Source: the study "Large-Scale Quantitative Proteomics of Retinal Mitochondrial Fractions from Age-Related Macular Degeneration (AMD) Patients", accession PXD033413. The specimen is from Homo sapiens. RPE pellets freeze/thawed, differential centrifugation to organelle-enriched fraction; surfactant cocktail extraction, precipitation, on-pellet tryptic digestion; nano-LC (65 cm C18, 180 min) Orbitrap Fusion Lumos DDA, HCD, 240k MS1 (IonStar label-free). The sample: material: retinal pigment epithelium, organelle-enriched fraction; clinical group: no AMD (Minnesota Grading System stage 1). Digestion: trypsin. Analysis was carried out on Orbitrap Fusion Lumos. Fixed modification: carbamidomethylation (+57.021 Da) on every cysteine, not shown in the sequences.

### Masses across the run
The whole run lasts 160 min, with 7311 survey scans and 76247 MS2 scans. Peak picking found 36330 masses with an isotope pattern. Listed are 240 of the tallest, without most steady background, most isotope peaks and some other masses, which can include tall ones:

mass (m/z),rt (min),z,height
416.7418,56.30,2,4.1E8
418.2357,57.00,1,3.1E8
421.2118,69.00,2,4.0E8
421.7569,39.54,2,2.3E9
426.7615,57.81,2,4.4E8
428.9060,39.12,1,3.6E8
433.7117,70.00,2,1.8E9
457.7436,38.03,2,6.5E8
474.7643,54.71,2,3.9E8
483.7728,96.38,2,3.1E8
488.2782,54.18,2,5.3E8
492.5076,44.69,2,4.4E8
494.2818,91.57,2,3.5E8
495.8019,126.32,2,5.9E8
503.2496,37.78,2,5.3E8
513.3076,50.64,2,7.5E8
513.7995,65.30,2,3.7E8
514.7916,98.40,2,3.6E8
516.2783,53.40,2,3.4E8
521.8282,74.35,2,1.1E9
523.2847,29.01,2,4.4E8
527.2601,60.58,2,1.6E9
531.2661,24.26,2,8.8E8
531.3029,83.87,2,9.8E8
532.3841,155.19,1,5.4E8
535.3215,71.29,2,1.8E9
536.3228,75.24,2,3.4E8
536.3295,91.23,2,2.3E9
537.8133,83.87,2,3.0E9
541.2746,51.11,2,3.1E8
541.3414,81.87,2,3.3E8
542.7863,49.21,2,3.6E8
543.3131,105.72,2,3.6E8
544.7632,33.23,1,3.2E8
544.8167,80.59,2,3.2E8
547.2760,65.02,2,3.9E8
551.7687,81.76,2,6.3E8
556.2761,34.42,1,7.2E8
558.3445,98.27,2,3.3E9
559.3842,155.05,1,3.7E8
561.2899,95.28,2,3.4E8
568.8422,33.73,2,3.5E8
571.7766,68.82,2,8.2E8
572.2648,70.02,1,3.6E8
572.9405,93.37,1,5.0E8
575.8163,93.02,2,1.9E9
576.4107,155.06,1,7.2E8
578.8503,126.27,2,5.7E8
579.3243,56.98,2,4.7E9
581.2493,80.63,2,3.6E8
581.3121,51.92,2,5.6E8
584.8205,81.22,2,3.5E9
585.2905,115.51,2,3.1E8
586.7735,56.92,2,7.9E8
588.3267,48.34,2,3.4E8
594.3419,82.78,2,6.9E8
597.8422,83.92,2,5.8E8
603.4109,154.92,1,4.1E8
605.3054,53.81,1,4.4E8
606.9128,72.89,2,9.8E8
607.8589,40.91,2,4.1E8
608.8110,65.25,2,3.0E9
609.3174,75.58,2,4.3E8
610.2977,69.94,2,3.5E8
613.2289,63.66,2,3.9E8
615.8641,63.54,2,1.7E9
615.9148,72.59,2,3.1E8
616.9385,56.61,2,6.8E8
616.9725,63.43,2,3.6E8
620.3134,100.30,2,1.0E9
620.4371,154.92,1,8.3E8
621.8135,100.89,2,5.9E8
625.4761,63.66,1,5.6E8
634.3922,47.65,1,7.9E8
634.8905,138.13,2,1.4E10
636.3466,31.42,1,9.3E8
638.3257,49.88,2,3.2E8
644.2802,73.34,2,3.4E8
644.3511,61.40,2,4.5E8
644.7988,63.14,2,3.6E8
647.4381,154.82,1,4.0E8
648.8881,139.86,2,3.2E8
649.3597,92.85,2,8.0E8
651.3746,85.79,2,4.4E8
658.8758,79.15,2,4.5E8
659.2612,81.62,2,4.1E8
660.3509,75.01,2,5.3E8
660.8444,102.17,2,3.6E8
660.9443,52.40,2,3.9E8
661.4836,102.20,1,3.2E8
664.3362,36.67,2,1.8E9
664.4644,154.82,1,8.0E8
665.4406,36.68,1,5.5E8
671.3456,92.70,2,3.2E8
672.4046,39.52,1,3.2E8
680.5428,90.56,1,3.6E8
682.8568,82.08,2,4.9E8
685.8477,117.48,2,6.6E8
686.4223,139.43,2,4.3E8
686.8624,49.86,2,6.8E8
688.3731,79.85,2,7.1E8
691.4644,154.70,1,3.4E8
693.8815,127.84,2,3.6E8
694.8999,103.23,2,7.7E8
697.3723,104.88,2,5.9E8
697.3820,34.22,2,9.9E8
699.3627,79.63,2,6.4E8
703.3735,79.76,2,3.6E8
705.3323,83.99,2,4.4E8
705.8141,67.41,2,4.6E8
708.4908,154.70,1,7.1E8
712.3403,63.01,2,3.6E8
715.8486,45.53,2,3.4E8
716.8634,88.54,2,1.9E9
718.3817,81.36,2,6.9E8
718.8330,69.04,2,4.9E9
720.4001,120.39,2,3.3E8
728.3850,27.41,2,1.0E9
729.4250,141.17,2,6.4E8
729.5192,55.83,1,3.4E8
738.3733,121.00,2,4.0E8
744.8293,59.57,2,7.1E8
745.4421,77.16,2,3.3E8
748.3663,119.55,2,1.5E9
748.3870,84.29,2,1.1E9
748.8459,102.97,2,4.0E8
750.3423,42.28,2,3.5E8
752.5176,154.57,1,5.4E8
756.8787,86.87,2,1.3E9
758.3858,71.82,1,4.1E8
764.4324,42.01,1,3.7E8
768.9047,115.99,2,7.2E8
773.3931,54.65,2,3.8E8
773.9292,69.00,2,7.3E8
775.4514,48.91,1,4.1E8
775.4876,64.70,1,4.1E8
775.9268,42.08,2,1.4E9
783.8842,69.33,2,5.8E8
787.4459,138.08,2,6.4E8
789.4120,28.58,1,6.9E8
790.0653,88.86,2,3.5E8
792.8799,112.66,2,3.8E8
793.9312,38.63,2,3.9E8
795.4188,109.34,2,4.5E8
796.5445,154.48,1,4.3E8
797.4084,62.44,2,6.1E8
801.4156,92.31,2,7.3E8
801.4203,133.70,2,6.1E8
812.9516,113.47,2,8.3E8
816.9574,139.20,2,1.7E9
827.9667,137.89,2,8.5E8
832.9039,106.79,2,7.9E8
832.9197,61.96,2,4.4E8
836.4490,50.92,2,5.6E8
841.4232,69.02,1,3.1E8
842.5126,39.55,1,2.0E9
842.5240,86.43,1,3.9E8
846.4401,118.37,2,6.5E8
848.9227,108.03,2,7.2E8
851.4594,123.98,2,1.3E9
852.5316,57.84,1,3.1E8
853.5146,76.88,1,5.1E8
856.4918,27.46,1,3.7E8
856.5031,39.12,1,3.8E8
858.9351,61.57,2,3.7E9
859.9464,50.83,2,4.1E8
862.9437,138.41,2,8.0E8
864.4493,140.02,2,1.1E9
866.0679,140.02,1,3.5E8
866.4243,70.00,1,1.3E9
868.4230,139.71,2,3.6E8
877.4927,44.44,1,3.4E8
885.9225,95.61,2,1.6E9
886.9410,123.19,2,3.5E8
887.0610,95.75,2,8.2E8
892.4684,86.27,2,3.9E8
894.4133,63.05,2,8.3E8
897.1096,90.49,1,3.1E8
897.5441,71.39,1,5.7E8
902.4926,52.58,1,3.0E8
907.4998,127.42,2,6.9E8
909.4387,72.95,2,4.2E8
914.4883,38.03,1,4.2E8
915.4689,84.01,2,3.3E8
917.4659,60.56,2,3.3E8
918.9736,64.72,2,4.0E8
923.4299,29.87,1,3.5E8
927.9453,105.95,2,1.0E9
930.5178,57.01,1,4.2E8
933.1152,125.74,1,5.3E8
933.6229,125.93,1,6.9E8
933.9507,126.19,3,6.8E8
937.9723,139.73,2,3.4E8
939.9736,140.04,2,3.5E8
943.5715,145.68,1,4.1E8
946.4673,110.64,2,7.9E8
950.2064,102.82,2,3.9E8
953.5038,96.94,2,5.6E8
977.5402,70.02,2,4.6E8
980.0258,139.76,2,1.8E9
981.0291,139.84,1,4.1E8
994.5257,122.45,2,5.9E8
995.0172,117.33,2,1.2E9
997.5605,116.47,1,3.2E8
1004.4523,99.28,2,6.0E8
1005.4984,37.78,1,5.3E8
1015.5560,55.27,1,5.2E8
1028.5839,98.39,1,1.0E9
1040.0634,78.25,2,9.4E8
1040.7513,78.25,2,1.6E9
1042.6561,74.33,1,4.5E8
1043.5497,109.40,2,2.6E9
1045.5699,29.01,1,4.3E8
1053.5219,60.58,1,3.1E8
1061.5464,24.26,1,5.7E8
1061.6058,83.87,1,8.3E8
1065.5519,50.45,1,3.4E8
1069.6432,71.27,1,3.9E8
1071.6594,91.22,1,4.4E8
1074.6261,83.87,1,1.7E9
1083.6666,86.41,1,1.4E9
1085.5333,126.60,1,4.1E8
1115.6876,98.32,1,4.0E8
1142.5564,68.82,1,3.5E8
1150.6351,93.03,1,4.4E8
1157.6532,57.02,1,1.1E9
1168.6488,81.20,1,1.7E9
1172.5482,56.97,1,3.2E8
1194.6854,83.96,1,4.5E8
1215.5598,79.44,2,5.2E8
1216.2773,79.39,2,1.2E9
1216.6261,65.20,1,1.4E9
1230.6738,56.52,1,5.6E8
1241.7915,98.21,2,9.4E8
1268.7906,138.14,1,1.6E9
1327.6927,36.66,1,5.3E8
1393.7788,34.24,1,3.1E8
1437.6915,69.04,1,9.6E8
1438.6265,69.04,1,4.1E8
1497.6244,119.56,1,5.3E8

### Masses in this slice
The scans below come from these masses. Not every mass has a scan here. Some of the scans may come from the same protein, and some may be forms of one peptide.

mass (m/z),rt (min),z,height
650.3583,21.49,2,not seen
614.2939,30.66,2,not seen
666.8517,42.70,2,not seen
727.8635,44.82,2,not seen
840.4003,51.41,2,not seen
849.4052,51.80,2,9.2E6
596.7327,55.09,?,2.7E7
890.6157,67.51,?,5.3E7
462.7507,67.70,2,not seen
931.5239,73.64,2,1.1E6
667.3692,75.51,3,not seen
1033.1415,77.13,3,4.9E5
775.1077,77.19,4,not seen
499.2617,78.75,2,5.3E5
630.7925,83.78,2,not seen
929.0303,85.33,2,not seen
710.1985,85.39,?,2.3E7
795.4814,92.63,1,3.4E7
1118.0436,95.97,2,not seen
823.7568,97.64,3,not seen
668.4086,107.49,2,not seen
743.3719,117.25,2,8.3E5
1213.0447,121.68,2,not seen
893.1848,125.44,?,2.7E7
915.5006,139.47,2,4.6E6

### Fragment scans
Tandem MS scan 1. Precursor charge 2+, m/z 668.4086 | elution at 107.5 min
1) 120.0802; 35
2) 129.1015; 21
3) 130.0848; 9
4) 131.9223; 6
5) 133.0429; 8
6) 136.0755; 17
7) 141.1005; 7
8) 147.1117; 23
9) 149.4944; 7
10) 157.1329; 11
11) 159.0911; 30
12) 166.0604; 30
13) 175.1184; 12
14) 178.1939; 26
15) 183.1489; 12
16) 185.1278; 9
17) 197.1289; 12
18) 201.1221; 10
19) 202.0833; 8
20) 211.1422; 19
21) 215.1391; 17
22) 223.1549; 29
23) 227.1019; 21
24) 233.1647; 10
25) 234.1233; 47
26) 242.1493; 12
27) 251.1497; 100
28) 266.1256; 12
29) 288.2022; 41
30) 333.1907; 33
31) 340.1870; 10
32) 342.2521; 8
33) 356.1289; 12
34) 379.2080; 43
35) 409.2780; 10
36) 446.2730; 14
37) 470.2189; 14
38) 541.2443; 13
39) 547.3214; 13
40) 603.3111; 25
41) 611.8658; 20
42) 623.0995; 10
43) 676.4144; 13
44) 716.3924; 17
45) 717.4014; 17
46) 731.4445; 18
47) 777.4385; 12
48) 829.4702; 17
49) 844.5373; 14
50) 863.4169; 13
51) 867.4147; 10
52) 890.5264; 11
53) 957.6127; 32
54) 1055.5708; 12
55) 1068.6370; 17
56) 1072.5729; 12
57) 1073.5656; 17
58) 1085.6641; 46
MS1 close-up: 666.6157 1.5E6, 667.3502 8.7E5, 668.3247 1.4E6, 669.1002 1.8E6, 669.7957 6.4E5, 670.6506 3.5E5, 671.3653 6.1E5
Labelled peaks:
y1 +K 147.1117
y2 +W 333.1907
y3 +L 446.2730
y4 +T 547.3214
y6 +AL 731.4445
y7 +L 844.5373
y8 +L 957.6127
y9 +Q 1085.6641
y10(2+) +H 611.8658
b2 +LH 251.1497
b3 +Q 379.2080
b6 +LLA 676.4144
y1-H2O 129.1015
y1-NH3 130.0848
y9-NH3 1068.6370
a2 223.1549
int. LA-CO 157.1329
int. LA 185.1278
int. LT-H2O 197.1289
int. LT 215.1391
int. QL 242.1493
int. HQ 266.1256
W immonium 159.0911
Candidate sequences:
  LHQLLALTLWK (0.99)
From: Golgi to ER traffic protein 4 homolog (GET4, Q7L5D6)

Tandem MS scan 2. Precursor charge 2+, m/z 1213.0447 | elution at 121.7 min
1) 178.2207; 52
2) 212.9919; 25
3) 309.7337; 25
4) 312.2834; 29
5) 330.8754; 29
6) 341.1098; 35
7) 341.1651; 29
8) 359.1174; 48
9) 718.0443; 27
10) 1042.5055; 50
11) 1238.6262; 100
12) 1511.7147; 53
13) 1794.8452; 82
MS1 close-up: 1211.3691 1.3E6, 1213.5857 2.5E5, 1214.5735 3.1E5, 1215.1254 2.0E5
Labelled peaks:
y12 1042.5055
y14 +PV 1238.6262
y17 +GSE 1511.7147
y19 +PW 1794.8452
int. EGDG 359.1174
Candidate sequences:
  (+42.01)-MEGDGVPWGSEPVSGPGPGGGGMIR (0.60)
  another sequence or form (0.40)
From: Dual serine/threonine and tyrosine protein kinase (DSTYK, Q6XUX3), if the peptide is right

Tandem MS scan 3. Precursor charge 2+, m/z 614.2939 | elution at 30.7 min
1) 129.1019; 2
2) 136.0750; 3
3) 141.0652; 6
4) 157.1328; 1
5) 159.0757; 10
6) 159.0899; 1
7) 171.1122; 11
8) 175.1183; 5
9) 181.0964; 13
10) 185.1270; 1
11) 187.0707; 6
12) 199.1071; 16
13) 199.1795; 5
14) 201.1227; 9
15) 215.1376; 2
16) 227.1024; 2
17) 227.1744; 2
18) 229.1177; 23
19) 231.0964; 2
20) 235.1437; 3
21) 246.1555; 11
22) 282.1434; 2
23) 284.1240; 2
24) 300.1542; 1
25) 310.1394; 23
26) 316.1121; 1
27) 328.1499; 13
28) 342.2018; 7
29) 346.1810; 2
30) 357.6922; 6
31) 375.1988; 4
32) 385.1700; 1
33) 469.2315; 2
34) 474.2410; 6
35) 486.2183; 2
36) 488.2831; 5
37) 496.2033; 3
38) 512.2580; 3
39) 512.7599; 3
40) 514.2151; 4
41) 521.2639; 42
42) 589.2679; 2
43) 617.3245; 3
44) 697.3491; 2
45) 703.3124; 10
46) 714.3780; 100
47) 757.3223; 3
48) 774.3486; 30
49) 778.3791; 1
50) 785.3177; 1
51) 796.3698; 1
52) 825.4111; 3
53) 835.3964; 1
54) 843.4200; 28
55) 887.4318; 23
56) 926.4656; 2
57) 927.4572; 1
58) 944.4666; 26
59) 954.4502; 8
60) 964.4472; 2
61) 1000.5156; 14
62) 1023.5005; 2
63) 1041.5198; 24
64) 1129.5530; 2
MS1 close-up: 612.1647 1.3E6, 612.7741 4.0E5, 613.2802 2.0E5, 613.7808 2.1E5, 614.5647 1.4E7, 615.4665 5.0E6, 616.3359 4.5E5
Labelled peaks:
y1 +R 175.1183
y2 +A 246.1555
y3 +E 375.1988
y4 +I 488.2831
y5 +E 617.3245
y6 +P 714.3780
y6(2+) 357.6922
y7 +E 843.4200
y8 +T 944.4666
y9 +P 1041.5198
y9(2+) 521.2639
b2 +GE 187.0707
b3 +P 284.1240
b4 +T 385.1700
b5 +E 514.2151
y6-NH3 697.3491
y7-H2O 825.4111
y9-H2O 1023.5005
y9-H2O(2+) 512.2580
b5-H2O 496.2033
a2 159.0757
a5 486.2183
int. PT-CO 171.1122
int. PT-H2O 181.0964
int. PT 199.1071
int. EP 227.1024
int. TE 231.0964
int. EPT-H2O 310.1394
int. EPT 328.1499
int. EPEI 469.2315
y9-H2O(2+) iso1 512.7599
Candidate sequences:
  GEPTEPEIEAR (0.99)
From: Monocarboxylate transporter 3 (SLC16A8, O95907)

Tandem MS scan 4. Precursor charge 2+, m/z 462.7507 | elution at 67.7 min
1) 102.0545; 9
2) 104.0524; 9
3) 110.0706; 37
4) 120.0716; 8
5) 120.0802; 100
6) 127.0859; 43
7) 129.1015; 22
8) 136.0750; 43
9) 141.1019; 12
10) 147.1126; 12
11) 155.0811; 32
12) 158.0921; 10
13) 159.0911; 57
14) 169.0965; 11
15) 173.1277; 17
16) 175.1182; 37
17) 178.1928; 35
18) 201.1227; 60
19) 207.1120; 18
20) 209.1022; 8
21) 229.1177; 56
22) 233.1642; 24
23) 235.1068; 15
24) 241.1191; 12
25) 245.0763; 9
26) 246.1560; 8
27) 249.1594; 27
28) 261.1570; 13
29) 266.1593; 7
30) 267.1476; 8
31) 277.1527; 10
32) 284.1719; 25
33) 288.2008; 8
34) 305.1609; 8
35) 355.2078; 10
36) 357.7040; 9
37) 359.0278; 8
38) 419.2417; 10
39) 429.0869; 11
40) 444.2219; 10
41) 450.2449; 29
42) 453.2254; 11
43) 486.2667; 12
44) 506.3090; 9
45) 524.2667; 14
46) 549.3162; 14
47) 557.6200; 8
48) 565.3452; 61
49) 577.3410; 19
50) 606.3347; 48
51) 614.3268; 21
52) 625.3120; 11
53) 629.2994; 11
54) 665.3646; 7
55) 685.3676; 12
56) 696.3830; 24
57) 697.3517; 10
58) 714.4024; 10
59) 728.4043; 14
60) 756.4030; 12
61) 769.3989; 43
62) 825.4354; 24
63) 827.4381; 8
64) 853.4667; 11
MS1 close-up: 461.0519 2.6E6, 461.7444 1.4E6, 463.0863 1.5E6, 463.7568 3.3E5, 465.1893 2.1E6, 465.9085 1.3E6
Labelled peaks:
y1 +K 147.1126
y2 +H 284.1719
y3 +A 355.2078
y5 +PL 565.3452
y6 +M 696.3830
y7 +E 825.4354
b2 +VE 229.1177
y1-H2O 129.1015
y2-H2O 266.1593
y2-NH3 267.1476
a2 201.1227
int. PLAH 419.2417
E immonium 102.0545
M immonium 104.0524
H immonium 110.0706
Candidate sequences:
  VEMPLAHK (0.99)
From: Serpin H1 (SERPINH1, P50454)

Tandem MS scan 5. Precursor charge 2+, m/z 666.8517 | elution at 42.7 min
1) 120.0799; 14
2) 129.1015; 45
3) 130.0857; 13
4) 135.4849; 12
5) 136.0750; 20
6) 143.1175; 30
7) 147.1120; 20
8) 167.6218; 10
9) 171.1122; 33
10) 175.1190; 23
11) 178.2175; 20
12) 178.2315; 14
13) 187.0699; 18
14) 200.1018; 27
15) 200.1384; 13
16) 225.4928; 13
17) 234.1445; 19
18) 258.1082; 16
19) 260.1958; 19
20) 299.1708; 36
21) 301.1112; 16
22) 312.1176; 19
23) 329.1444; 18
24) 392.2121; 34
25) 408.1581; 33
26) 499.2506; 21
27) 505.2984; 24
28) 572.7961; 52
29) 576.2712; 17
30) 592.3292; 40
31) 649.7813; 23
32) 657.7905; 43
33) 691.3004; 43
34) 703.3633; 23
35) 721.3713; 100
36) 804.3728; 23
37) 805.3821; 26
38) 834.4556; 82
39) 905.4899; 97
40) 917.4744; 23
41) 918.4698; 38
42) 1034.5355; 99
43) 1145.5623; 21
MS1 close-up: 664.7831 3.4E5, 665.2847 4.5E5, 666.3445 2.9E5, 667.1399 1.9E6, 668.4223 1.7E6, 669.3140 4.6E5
Labelled peaks:
y1 +K 147.1120
y2 +S 234.1445
y4 +SA 392.2121
y5 +L 505.2984
y6 +S 592.3292
y7 +E 721.3713
y8 +I 834.4556
y9 +A 905.4899
y10 +E 1034.5355
b2 +VA 171.1122
b3 +Q 299.1708
b5 +EA 499.2506
y1-H2O 129.1015
y1-NH3 130.0857
y7-H2O 703.3633
y11-NH3 1145.5623
y11-H2O(2+) 572.7961
a2 143.1175
int. AQ 200.1018
int. QE 258.1082
int. AQE 329.1444
Candidate sequences:
  VAQEAIESLSASK (0.99)
From: Dual serine/threonine and tyrosine protein kinase (DSTYK, Q6XUX3)

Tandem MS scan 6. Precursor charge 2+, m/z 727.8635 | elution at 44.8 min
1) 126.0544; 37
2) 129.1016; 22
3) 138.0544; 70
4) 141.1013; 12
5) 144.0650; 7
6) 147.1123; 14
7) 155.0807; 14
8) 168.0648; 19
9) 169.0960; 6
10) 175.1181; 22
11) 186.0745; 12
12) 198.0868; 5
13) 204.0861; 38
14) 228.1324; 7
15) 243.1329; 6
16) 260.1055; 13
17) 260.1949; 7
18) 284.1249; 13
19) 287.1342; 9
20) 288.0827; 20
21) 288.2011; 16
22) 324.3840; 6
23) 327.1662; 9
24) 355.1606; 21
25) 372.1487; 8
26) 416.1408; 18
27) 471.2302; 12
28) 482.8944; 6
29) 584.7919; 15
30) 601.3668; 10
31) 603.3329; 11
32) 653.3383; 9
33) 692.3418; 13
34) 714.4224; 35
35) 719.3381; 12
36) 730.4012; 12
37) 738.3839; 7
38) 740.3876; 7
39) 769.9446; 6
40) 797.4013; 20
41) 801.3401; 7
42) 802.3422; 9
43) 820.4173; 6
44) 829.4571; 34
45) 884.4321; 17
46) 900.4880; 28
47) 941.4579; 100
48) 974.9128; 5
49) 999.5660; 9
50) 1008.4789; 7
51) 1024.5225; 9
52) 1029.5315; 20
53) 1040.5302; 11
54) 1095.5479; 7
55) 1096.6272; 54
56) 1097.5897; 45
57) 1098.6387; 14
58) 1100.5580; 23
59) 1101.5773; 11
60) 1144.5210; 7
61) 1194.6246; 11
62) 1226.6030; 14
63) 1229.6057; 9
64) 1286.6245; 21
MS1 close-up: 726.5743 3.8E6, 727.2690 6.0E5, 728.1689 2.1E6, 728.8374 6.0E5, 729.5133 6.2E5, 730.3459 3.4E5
Labelled peaks:
y1 +R 175.1181
y2 +L 288.2011
y7 714.4224
y8 +D 829.4571
y9 +A 900.4880
y10 +E 1029.5315
y11 +A 1100.5580
y12 +E 1229.6057
y13 +G 1286.6245
y14(2+) +P 692.3418
b2 +AP 169.0960
b4 +GE 355.1606
a2 141.1013
a4 327.1662
prec-NH3(2+) 719.3381
int. PGE 284.1249
Candidate sequences:
  APGEAEADGAGLQLR (0.99)
From: Monocarboxylate transporter 3 (SLC16A8, O95907)

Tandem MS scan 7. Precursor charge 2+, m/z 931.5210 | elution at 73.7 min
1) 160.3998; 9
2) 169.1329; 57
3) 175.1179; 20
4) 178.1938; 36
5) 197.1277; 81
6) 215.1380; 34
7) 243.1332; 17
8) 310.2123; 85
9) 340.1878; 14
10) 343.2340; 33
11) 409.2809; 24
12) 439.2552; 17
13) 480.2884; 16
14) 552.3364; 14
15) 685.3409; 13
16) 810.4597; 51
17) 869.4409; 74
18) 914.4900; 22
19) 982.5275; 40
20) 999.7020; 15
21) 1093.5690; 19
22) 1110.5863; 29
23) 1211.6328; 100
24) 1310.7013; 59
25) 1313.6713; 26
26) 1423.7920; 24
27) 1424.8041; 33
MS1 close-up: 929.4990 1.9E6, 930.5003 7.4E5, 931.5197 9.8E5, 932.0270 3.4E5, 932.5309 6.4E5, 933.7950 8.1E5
Labelled peaks:
y3 +PVK 343.2340
y4 +H 480.2884
y8 869.4409
y9 +I 982.5275
y10 +Q 1110.5863
y11 +T 1211.6328
y12 +V 1310.7013
y13 +L 1423.7920
y15(2+) +PV 810.4597
b2 +EI 243.1332
b3 +P 340.1878
b4 +V 439.2552
b5 +L 552.3364
y10-NH3 1093.5690
a2 215.1380
int. PV-CO 169.1329
int. PV 197.1277
int. IPV 310.2123
int. PVLV 409.2809
y13 iso1 1424.8041
Candidate sequences:
  EIPVLVTQISSTNHPVK (0.99)
From: Plexin domain-containing protein 2 (PLXDC2, Q6UX71)

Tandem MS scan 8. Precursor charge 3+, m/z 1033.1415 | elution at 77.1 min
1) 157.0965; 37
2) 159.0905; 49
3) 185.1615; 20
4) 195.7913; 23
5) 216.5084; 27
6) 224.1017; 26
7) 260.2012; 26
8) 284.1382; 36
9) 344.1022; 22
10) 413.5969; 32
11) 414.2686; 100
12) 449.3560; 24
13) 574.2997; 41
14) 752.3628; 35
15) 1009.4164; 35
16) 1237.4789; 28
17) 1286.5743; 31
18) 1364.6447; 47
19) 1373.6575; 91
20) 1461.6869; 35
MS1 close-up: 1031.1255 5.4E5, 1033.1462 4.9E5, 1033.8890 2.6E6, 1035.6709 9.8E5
Labelled peaks:
y4 414.2686
y5 +C 574.2997
y12 1373.6575
b10 1009.4164
a2 157.0965
int. PW 284.1382
W immonium 159.0905
Candidate sequences:
  SPWGCVGHGALYHSQSPEAFFAHCPGIK (0.60)
  another sequence or form (0.40)
From: 2-oxoisovalerate dehydrogenase subunit beta, mitochondrial (BCKDHB, P21953), if the peptide is right

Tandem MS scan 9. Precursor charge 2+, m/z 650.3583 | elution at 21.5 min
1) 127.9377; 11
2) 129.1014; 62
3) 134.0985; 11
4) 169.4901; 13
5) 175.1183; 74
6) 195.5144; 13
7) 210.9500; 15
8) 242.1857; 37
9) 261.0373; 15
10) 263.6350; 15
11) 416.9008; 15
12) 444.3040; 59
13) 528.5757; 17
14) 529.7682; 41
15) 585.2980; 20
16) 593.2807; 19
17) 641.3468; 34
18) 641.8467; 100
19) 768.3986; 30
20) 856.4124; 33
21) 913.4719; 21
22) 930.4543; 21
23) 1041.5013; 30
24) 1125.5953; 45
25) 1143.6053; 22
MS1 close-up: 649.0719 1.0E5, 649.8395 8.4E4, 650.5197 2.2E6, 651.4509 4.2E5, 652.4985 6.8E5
Labelled peaks:
y1 +R 175.1183
y3 +LR 444.3040
y8(2+) 529.7682
b2 +LK 242.1857
b7 856.4124
b9 +LR 1125.5953
y8-NH3 1041.5013
y9-NH3(2+) 585.2980
prec-H2O(2+) 641.3468
prec-NH3(2+) 641.8467
Candidate sequences:
  LKQQNEDLRR (0.90)
From: Alpha-(1,6)-fucosyltransferase (FUT8, Q9BYC5)

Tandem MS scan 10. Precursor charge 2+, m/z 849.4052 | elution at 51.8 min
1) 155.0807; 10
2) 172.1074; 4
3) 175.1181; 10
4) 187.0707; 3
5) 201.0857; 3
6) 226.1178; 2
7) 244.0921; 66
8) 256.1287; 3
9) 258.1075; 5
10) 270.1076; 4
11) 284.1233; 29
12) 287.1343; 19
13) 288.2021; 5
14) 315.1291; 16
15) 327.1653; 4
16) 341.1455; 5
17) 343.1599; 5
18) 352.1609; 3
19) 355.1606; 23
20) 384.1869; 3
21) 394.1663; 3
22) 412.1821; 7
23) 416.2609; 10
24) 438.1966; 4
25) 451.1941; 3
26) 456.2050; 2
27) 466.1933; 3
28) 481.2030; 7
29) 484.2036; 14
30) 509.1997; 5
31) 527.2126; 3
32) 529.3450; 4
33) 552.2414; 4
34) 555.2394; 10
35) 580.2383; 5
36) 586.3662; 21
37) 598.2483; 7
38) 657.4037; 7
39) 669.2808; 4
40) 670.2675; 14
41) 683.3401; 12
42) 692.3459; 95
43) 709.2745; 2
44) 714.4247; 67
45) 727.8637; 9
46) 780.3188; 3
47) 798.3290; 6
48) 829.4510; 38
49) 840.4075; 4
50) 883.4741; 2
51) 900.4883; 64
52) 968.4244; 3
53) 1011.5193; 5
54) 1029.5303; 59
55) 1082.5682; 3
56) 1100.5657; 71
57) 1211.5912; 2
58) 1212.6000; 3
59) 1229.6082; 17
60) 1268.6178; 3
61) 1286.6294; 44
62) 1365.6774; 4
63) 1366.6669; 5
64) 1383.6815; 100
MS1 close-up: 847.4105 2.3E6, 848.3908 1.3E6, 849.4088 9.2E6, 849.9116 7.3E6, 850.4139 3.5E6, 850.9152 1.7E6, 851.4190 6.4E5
Relative to scan 6, the neutral mass is about 243.08 Da heavier. The peaks in common include scan 6's y7, y8, y9, y10, y11, y12, y13 and y14(2+). Moved by the same mass: scan 6's b2 to 412.1821 (b5 here), b4 to 598.2483 (b7 here).
Labelled peaks:
y1 +R 175.1181
y2 +L 288.2021
y3 +Q 416.2609
y4 +L 529.3450
y5 +G 586.3662
y6 +A 657.4037
y7 +G 714.4247
y8 +D 829.4510
y9 +A 900.4883
y10 +E 1029.5303
y11 +A 1100.5657
y12 +E 1229.6082
y13 +G 1286.6294
y14 +P 1383.6815
y14(2+) 692.3459
y15(2+) +A 727.8637
b3 +AGD 244.0921
b4 +A 315.1291
b5 +P 412.1821
b7 +GE 598.2483
b8 +A 669.2808
b9 +E 798.3290
y10-H2O 1011.5193
y12-H2O 1211.5912
y13-H2O 1268.6178
y14-H2O 1365.6774
y14-NH3 1366.6669
y14-H2O(2+) 683.3401
b6-H2O 451.1941
b7-H2O 580.2383
b9-H2O 780.3188
a4 287.1343
a5 384.1869
prec-H2O(2+) 840.4075
int. PG 155.0807
int. DA 187.0707
int. EA 201.0857
int. APG 226.1178
int. GEA 258.1075
int. DAP 284.1233
int. GDAP 341.1455
int. APGE 355.1606
int. PGEAE 484.2036
int. PGEAEA 555.2394
y12-H2O iso1 1212.6000
Candidate sequences:
  AGDAPGEAEADGAGLQLR (0.99)
From: Monocarboxylate transporter 3 (SLC16A8, O95907)

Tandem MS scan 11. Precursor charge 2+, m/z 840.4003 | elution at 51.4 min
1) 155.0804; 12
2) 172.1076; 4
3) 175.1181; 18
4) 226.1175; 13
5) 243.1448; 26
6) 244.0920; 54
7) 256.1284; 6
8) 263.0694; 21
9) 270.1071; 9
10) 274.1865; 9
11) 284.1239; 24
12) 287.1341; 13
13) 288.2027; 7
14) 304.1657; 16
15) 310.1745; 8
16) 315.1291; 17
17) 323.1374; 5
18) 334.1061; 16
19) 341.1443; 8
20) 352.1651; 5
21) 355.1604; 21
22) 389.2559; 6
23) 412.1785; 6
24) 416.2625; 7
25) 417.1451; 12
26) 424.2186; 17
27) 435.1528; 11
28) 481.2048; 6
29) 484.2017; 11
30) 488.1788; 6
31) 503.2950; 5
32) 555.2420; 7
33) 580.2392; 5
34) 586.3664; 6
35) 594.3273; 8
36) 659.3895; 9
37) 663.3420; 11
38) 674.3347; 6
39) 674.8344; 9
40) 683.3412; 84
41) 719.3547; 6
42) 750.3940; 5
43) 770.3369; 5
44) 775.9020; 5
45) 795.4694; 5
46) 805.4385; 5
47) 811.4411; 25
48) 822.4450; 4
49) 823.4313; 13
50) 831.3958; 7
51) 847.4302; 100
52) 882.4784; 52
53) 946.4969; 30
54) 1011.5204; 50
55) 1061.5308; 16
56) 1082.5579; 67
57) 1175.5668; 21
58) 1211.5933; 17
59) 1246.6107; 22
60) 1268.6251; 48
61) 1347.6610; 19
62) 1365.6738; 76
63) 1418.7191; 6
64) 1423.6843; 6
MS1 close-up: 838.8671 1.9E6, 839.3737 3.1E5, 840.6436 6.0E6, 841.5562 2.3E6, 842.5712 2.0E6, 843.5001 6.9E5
Relative to scan 10, this peptide measures about 18.01 Da lighter. Recurring here: scan 10's b3, b4, b5, y1, y2, y3 and y5. Shifted by that mass: scan 10's y8 to 811.4411, y9 to 882.4784, y10 to 1011.5204, y11 to 1082.5579, y12 to 1211.5933.
Labelled peaks:
y1 +R 175.1181
y2 +L 288.2027
y3 +Q 416.2625
y5 +GL 586.3664
y8 +D(-18.01)GA 811.4411
y9 +A 882.4784
y10 +E 1011.5204
y11 +A 1082.5579
y12 +E 1211.5933
y13 +G 1268.6251
y14 +P 1365.6738
y14(2+) 683.3412
b3 +AGD 244.0920
b4 +A 315.1291
b5 +P 412.1785
y14-H2O 1347.6610
y14-H2O(2+) 674.3347
b7-H2O 580.2392
a4 287.1341
prec-H2O(2+) 831.3958
int. PG 155.0804
int. APG 226.1175
int. DAP 284.1239
int. GDAP 341.1443
int. APGE 355.1604
int. PGEAE 484.2017
int. PGEAEA 555.2420
y14-H2O(2+) iso1 674.8344
Candidate sequences:
  AGDAPGEAEAD(-18.01)GAGLQLR (0.85)
  another sequence or form (0.15)
From: Monocarboxylate transporter 3 (SLC16A8, O95907)

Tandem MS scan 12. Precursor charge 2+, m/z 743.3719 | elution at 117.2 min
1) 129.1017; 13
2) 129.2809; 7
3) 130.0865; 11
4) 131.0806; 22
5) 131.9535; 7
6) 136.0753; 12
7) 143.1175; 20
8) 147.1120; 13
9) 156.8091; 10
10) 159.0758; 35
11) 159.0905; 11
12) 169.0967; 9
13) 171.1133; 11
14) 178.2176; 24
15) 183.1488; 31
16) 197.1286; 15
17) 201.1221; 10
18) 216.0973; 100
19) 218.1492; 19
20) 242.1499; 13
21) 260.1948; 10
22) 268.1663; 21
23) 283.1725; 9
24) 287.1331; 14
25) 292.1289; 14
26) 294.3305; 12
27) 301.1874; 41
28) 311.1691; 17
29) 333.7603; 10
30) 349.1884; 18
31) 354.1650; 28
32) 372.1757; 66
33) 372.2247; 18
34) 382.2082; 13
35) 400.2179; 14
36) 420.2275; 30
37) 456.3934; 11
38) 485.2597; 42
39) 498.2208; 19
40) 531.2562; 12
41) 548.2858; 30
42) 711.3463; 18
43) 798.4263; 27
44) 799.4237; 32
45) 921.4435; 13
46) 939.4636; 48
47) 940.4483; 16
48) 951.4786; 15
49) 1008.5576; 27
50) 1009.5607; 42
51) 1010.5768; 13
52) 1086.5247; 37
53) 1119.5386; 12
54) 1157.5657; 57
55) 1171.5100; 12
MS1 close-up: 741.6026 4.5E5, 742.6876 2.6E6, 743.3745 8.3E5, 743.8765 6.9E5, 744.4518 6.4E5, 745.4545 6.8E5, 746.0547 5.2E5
Labelled peaks:
y1 +K 147.1120
y2 +A 218.1492
y3 +M 349.1884
y4 +A 420.2275
y5 +Q 548.2858
y6 +Y 711.3463
y8 +S(+27.99)L 939.4636
y9 +F 1086.5247
y10 +A 1157.5657
b2 +SA 159.0758
b3 +G 216.0973
b5 +LA 400.2179
y1-H2O 129.1017
y1-NH3 130.0865
y2-NH3 201.1221
y5-NH3 531.2562
y8-H2O 921.4435
b4-H2O 311.1691
b5-H2O 382.2082
b11-H2O 1119.5386
a2 131.0806
a5 372.2247
int. GL-CO 143.1175
int. GL 171.1133
int. AGL 242.1499
int. YQ 292.1289
Y immonium 136.0753
Candidate sequences:
  SAGLAFS(+27.99)LYQAMAK (0.90)
From: Serpin H1 (SERPINH1, P50454)

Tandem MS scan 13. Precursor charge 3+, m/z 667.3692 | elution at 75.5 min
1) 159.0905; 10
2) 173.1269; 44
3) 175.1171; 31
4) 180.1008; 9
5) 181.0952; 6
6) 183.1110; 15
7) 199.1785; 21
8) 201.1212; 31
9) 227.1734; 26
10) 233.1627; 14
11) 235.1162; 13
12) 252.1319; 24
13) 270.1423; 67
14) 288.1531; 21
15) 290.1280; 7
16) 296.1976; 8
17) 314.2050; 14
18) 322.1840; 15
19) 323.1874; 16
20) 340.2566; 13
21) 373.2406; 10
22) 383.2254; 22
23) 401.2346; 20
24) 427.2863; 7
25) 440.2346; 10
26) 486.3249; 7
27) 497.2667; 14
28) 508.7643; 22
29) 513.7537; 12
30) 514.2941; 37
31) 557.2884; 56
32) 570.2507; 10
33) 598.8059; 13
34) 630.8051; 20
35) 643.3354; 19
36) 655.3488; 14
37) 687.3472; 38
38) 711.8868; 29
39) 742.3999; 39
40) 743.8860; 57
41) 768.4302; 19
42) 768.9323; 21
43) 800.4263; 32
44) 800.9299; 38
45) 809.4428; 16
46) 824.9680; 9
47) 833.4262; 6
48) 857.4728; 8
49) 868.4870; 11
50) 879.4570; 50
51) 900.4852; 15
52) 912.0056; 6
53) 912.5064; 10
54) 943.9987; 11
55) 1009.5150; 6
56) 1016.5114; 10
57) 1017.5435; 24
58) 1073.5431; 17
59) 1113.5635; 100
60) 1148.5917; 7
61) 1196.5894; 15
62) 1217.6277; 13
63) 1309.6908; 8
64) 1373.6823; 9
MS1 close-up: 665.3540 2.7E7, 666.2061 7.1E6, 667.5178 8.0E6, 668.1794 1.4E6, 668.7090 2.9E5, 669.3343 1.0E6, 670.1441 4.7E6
Labelled peaks:
y1 +R 175.1171
y4 +PLE 514.2941
y5 +E 643.3354
y6 +V 742.3999
y7 +H 879.4570
y7(2+) 440.2346
y8 +H 1016.5114
y8(2+) 508.7643
y9 +P 1113.5635
y9(2+) 557.2884
y10(2+) +M(+15.99) 630.8051
y11 +L 1373.6823
y11(2+) 687.3472
y12(2+) +I 743.8860
y13(2+) +I 800.4263
y15(2+) +SL 900.4852
y16(2+) +S 943.9987
b2 +LS 201.1212
b3 +S 288.1531
b4 +L 401.2346
y4-NH3 497.2667
y10-CH4SO(2+) 598.8059
y11-CH4SO 1309.6908
y11-CH4SO(2+) 655.3488
y12-CH4SO(2+) 711.8868
y13-CH4SO(2+) 768.4302
y15-CH4SO(2+) 868.4870
y16-CH4SO(2+) 912.0056
b2-H2O 183.1110
b3-H2O 270.1423
b4-H2O 383.2254
a2 173.1269
a4 373.2406
int. LI-CO 199.1785
int. LI 227.1734
int. PH 235.1162
int. SLI 314.2050
int. LII 340.2566
int. SLII 427.2863
y13-CH4SO(2+) iso1 768.9323
y13(2+) iso1 800.9299
y16-CH4SO(2+) iso1 912.5064
Candidate sequences:
  LSSLIILM(+15.99)PHHVEPLER (0.99)
From: Serpin H1 (SERPINH1, P50454)

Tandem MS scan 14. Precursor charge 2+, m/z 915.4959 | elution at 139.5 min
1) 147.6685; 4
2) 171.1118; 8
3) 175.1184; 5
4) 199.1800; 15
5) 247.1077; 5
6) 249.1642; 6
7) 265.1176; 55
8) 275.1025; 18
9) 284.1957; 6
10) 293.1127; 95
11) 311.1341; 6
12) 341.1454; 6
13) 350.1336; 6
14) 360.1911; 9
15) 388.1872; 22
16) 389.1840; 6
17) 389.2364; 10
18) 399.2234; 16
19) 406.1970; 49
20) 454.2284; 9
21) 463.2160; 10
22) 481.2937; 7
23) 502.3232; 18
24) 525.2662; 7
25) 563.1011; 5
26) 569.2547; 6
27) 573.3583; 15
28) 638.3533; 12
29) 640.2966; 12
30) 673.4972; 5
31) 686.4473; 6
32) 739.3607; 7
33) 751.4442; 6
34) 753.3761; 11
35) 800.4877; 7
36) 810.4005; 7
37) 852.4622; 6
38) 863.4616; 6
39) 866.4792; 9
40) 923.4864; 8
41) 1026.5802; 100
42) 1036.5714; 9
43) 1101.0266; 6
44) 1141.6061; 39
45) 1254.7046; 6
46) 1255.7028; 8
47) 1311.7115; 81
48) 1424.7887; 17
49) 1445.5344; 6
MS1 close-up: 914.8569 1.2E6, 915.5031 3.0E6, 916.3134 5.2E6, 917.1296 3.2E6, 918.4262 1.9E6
Labelled peaks:
y3 +LEK 389.2364
y4 +L 502.3232
y5 +A 573.3583
y6 +L 686.4473
y7 +N 800.4877
y9 +PE 1026.5802
y10 +D 1141.6061
y11 +L 1254.7046
y12 +G 1311.7115
y13 +I 1424.7887
b2 +EY 293.1127
b3 +L 406.1970
b2-H2O 275.1025
b3-H2O 388.1872
a2 265.1176
int. IG 171.1118
int. LIG 284.1957
int. PEN 341.1454
int. IGLD 399.2234
int. PENL 454.2284
int. PENLA 525.2662
int. PENLAL 638.3533
y11 iso1 1255.7028
Candidate sequences:
  EYLIGLDPENLALLEK (0.99)
From: Peroxisomal carnitine O-octanoyltransferase (CROT, Q9UKG9)

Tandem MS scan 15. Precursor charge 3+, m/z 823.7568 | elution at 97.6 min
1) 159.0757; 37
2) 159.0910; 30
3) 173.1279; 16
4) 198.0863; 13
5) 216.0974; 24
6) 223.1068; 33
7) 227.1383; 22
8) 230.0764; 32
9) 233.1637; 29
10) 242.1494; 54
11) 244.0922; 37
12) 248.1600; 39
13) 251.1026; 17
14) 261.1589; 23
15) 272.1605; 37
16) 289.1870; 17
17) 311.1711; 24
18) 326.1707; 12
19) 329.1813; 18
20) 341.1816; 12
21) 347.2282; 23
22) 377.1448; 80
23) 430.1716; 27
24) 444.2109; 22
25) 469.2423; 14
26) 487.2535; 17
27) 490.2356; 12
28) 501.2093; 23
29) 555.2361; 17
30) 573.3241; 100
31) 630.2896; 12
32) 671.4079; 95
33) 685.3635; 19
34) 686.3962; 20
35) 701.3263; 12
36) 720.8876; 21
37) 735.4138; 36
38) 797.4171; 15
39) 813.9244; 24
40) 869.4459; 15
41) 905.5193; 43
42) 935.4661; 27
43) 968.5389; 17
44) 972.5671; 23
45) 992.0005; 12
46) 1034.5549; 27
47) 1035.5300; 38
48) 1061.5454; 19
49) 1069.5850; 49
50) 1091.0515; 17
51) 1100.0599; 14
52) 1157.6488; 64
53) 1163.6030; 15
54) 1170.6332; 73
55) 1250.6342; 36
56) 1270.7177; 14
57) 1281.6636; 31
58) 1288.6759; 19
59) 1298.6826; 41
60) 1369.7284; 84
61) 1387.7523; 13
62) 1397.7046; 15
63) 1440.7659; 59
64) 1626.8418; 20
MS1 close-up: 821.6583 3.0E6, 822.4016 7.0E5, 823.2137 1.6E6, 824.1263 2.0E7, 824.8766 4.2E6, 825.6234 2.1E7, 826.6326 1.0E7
Labelled peaks:
y2 +TK 248.1600
y3 +V 347.2282
y5 +PE 573.3241
y9 968.5389
y10 +T 1069.5850
y11 +T 1170.6332
y12 +Q 1298.6826
y13 +A 1369.7284
y13(2+) 685.3635
y14 +A 1440.7659
y14(2+) 720.8876
y15 +W 1626.8418
y15(2+) 813.9244
y17(2+) +NE 935.4661
y18(2+) +I 992.0005
y19(2+) +S 1035.5300
b2 +SA 159.0757
b3 +L 272.1605
b5 +QS 487.2535
y12-NH3 1281.6636
y16-H2O(2+) 869.4459
y20-NH3(2+) 1091.0515
b5-H2O 469.2423
int. QS-H2O 198.0863
int. QS 216.0974
int. LQ 242.1494
int. NE 244.0922
int. LQS-H2O 311.1711
int. PEV 326.1707
int. LQS 329.1813
int. NEW 430.1716
int. SINE 444.2109
int. NEWA 501.2093
W immonium 159.0910
Candidate sequences:
  SALQSINEWAAQTTD(-18.01)GKLPEVTK (0.85)
  another sequence or form (0.15)
From: Serpin H1 (SERPINH1, P50454)

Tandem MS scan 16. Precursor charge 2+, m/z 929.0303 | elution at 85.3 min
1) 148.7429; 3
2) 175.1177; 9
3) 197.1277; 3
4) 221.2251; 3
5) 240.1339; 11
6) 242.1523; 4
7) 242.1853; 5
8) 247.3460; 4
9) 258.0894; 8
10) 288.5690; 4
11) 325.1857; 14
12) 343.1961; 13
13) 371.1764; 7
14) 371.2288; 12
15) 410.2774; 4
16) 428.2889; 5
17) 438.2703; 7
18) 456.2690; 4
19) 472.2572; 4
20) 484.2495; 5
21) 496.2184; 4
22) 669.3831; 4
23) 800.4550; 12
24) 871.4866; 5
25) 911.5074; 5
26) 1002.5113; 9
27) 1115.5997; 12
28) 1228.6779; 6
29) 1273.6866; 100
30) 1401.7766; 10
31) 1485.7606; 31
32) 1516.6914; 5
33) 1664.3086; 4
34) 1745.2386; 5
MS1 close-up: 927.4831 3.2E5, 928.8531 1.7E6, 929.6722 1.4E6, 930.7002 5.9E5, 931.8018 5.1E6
Labelled peaks:
y1 +R 175.1177
y7 800.4550
y11 1273.6866
y12 +K 1401.7766
b3 +AGL 242.1523
b4 +T 343.1961
b4-H2O 325.1857
b5-H2O 438.2703
int. LK 242.1853
Candidate sequences:
  AGLTLKPQTFPLTVTNR (0.90)
From: BOS complex subunit NOMO1 (NOMO1, Q15155)

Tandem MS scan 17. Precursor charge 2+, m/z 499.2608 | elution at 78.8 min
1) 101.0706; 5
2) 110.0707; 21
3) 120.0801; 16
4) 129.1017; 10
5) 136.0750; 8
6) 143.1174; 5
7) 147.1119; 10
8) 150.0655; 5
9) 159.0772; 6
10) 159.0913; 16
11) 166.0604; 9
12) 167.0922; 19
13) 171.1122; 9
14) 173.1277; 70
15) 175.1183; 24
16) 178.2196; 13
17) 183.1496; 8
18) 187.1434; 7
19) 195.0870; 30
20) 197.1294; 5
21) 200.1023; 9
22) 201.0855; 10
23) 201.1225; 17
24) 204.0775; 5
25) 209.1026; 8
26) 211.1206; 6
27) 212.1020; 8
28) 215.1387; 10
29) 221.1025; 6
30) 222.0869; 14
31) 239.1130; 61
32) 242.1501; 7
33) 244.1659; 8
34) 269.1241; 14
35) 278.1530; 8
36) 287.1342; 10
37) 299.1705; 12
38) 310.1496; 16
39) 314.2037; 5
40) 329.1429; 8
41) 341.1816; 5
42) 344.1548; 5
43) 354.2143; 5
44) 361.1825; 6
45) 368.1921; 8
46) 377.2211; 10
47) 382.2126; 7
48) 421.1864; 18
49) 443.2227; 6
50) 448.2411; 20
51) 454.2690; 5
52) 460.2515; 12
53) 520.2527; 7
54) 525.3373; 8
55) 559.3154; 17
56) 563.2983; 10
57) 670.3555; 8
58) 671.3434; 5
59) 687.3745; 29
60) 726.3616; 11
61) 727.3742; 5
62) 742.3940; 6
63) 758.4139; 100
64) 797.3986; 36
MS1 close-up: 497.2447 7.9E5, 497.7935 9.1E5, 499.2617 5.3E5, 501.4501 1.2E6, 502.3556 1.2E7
Labelled peaks:
y1 +K 147.1119
y2 +M 278.1530
y3 +V 377.2211
y4 +W 563.2983
y5 +Y 726.3616
y6 +A 797.3986
b2 +SL 201.1225
y1-H2O 129.1017
a2 173.1277
a3 244.1659
int. AYW 421.1864
int. AYWV 520.2527
Y immonium 136.0750
W immonium 159.0913
Candidate sequences:
  SLAYWVMK (0.99)
From: DmX-like protein 2 (DMXL2, Q8TDJ6)

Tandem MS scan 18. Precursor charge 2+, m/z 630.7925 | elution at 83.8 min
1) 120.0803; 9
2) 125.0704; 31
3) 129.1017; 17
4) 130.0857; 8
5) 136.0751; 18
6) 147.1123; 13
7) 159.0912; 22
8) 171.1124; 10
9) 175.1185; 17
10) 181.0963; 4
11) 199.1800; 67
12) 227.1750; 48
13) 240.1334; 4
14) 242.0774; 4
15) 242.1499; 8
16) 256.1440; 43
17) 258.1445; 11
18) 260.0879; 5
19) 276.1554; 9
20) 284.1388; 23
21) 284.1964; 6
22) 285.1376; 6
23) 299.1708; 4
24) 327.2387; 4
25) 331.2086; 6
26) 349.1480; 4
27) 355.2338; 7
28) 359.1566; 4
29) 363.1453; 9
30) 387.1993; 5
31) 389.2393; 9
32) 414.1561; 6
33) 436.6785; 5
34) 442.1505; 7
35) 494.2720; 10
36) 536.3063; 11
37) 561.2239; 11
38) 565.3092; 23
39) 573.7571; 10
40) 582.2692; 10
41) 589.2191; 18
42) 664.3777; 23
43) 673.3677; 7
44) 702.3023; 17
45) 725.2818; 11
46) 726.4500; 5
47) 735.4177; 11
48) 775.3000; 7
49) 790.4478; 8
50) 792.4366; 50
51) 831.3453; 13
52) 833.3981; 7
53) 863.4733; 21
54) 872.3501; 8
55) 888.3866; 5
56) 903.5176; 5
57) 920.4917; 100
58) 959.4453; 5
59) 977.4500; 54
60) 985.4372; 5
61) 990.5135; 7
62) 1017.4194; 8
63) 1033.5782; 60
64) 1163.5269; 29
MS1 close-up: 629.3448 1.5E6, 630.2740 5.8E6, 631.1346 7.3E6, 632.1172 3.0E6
Labelled peaks:
y1 +K 147.1123
y2 +E 276.1554
y3 +L 389.2393
y4 +F 536.3063
y5 +H 673.3677
y6 +C 833.3981
y8 +GS 977.4500
y9 +W 1163.5269
y9(2+) 582.2692
b2 +PW 284.1388
b6 725.2818
b6(2+) 363.1453
b7 +F 872.3501
b7(2+) 436.6785
b8 +L 985.4372
y1-H2O 129.1017
y1-NH3 130.0857
y2-H2O 258.1445
y8-H2O 959.4453
y9-NH3(2+) 573.7571
a2 256.1440
int. GSCH 442.1505
F immonium 120.0803
W immonium 159.0912
Candidate sequences:
  PWGSCHFLEK (0.99)
From: Signal peptide peptidase-like 2A (SPPL2A, Q8TCT8)

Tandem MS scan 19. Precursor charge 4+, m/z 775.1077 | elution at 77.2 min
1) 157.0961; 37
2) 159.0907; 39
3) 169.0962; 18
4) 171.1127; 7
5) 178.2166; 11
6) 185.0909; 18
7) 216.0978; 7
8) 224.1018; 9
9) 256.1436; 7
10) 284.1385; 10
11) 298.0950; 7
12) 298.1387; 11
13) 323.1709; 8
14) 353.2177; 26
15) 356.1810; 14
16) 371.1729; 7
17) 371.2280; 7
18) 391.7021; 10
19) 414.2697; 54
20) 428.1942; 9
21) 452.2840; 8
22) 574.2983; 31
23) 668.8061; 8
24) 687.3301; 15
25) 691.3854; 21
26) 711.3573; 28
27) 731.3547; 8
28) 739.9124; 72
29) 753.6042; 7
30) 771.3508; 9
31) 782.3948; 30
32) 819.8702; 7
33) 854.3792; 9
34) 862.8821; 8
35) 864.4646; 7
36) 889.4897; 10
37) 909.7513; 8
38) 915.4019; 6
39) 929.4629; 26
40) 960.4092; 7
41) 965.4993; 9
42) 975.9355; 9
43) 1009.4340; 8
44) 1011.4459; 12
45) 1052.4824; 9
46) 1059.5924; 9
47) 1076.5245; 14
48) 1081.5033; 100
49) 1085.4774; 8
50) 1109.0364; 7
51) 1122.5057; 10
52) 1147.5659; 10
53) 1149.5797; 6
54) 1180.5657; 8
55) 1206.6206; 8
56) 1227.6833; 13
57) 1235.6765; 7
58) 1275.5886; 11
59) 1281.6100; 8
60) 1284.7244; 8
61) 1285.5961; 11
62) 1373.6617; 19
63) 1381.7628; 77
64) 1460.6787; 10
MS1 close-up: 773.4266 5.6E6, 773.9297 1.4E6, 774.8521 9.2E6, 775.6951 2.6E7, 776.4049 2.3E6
Labelled peaks:
y4 414.2697
y5 +C 574.2983
y6 +H 711.3573
y6(2+) 356.1810
y7 +A 782.3948
y7(2+) 391.7021
y8 +F 929.4629
y9 +F 1076.5245
y10 +A 1147.5659
y12 +PE 1373.6617
y12(2+) 687.3301
y13 +S 1460.6787
y20(2+) 1109.0364
y25(3+) 909.7513
b2 +SP 185.0909
b3 +W 371.1729
b4 +G 428.1942
b10 1009.4340
b11 +L 1122.5057
b16(2+) 862.8821
b18(2+) +PE 975.9355
b19(2+) +A 1011.4459
b16-NH3(2+) 854.3792
a2 157.0961
int. GI 171.1127
int. SQ 216.0978
int. PW-CO 256.1436
int. PW 284.1385
int. HC 298.0950
int. PEA 298.1387
W immonium 159.0907
Candidate sequences:
  SPWGCVGHGALYHSQSPEAFFAHCPGIK (0.99)
From: 2-oxoisovalerate dehydrogenase subunit beta, mitochondrial (BCKDHB, P21953)
Probable second peptide in the scan: APPGPAGLSGGESLLVK, charge 2, m/z 775.43; its peaks: b2 169.0962, b4 323.1709, y9 889.4897, y13 1227.6833, y15 1381.7628

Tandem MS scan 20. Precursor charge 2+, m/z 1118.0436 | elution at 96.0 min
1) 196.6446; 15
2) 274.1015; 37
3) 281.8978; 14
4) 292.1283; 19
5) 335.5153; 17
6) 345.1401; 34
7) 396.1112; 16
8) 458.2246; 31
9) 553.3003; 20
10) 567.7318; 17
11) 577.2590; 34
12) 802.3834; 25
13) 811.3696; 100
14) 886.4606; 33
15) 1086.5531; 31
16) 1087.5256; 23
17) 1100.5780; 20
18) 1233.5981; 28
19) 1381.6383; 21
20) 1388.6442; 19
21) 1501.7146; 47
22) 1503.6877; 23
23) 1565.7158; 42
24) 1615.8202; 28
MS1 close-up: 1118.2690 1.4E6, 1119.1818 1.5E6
Labelled peaks:
y4 577.2590
y6 +PH 811.3696
y9 +FFK 1233.5981
y12 +NAM(+15.99) 1565.7158
b3 +TDG 274.1015
b4 +A 345.1401
b5 +L 458.2246
y12-CH4SO 1501.7146
b6-H2O 553.3003
Candidate sequences:
  TDGALLVNAM(+15.99)FFKPHWDEK (0.90)
From: Serpin H1 (SERPINH1, P50454)

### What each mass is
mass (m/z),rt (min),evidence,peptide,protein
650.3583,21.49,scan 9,LKQQNEDLRR,FUT8
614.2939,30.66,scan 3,GEPTEPEIEAR,SLC16A8
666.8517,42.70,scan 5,VAQEAIESLSASK,DSTYK
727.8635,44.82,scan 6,APGEAEADGAGLQLR,SLC16A8
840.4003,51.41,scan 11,AGDAPGEAEAD(-18.01)GAGLQLR,SLC16A8
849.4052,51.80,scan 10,AGDAPGEAEADGAGLQLR,SLC16A8
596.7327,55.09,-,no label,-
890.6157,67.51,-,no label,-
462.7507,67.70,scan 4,VEMPLAHK,SERPINH1
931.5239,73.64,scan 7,EIPVLVTQISSTNHPVK,PLXDC2
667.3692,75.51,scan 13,LSSLIILM(+15.99)PHHVEPLER,SERPINH1
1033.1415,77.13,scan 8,SPWGCVGHGALYHSQSPEAFFAHCPGIK (uncertain),"BCKDHB, if the peptide is right"
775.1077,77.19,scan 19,SPWGCVGHGALYHSQSPEAFFAHCPGIK,BCKDHB
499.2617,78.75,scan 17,SLAYWVMK,DMXL2
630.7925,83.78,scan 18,PWGSCHFLEK,SPPL2A
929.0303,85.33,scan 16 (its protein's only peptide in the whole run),AGLTLKPQTFPLTVTNR,NOMO1 (rests on one peptide)
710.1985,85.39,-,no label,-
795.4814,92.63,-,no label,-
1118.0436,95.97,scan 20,TDGALLVNAM(+15.99)FFKPHWDEK,SERPINH1
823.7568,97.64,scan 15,SALQSINEWAAQTTD(-18.01)GKLPEVTK,SERPINH1
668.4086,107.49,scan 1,LHQLLALTLWK,GET4
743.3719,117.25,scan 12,SAGLAFS(+27.99)LYQAMAK,SERPINH1
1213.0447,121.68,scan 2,(+42.01)-MEGDGVPWGSEPVSGPGPGGGGMIR (uncertain),"DSTYK, if the peptide is right"
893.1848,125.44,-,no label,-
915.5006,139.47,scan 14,EYLIGLDPENLALLEK,CROT

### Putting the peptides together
- Scans 3, 6, 10 and 11: 3 peptides of Monocarboxylate transporter 3 (SLC16A8, O95907). These scans cover residues 213-230 and 486-496 of its 504 residues.
- Scans 4, 12, 13, 15 and 20: 5 peptides of Serpin H1 (SERPINH1, P50454). These scans cover residues 47-60, 168-190, 195-213 and 256-280 of its 418 residues.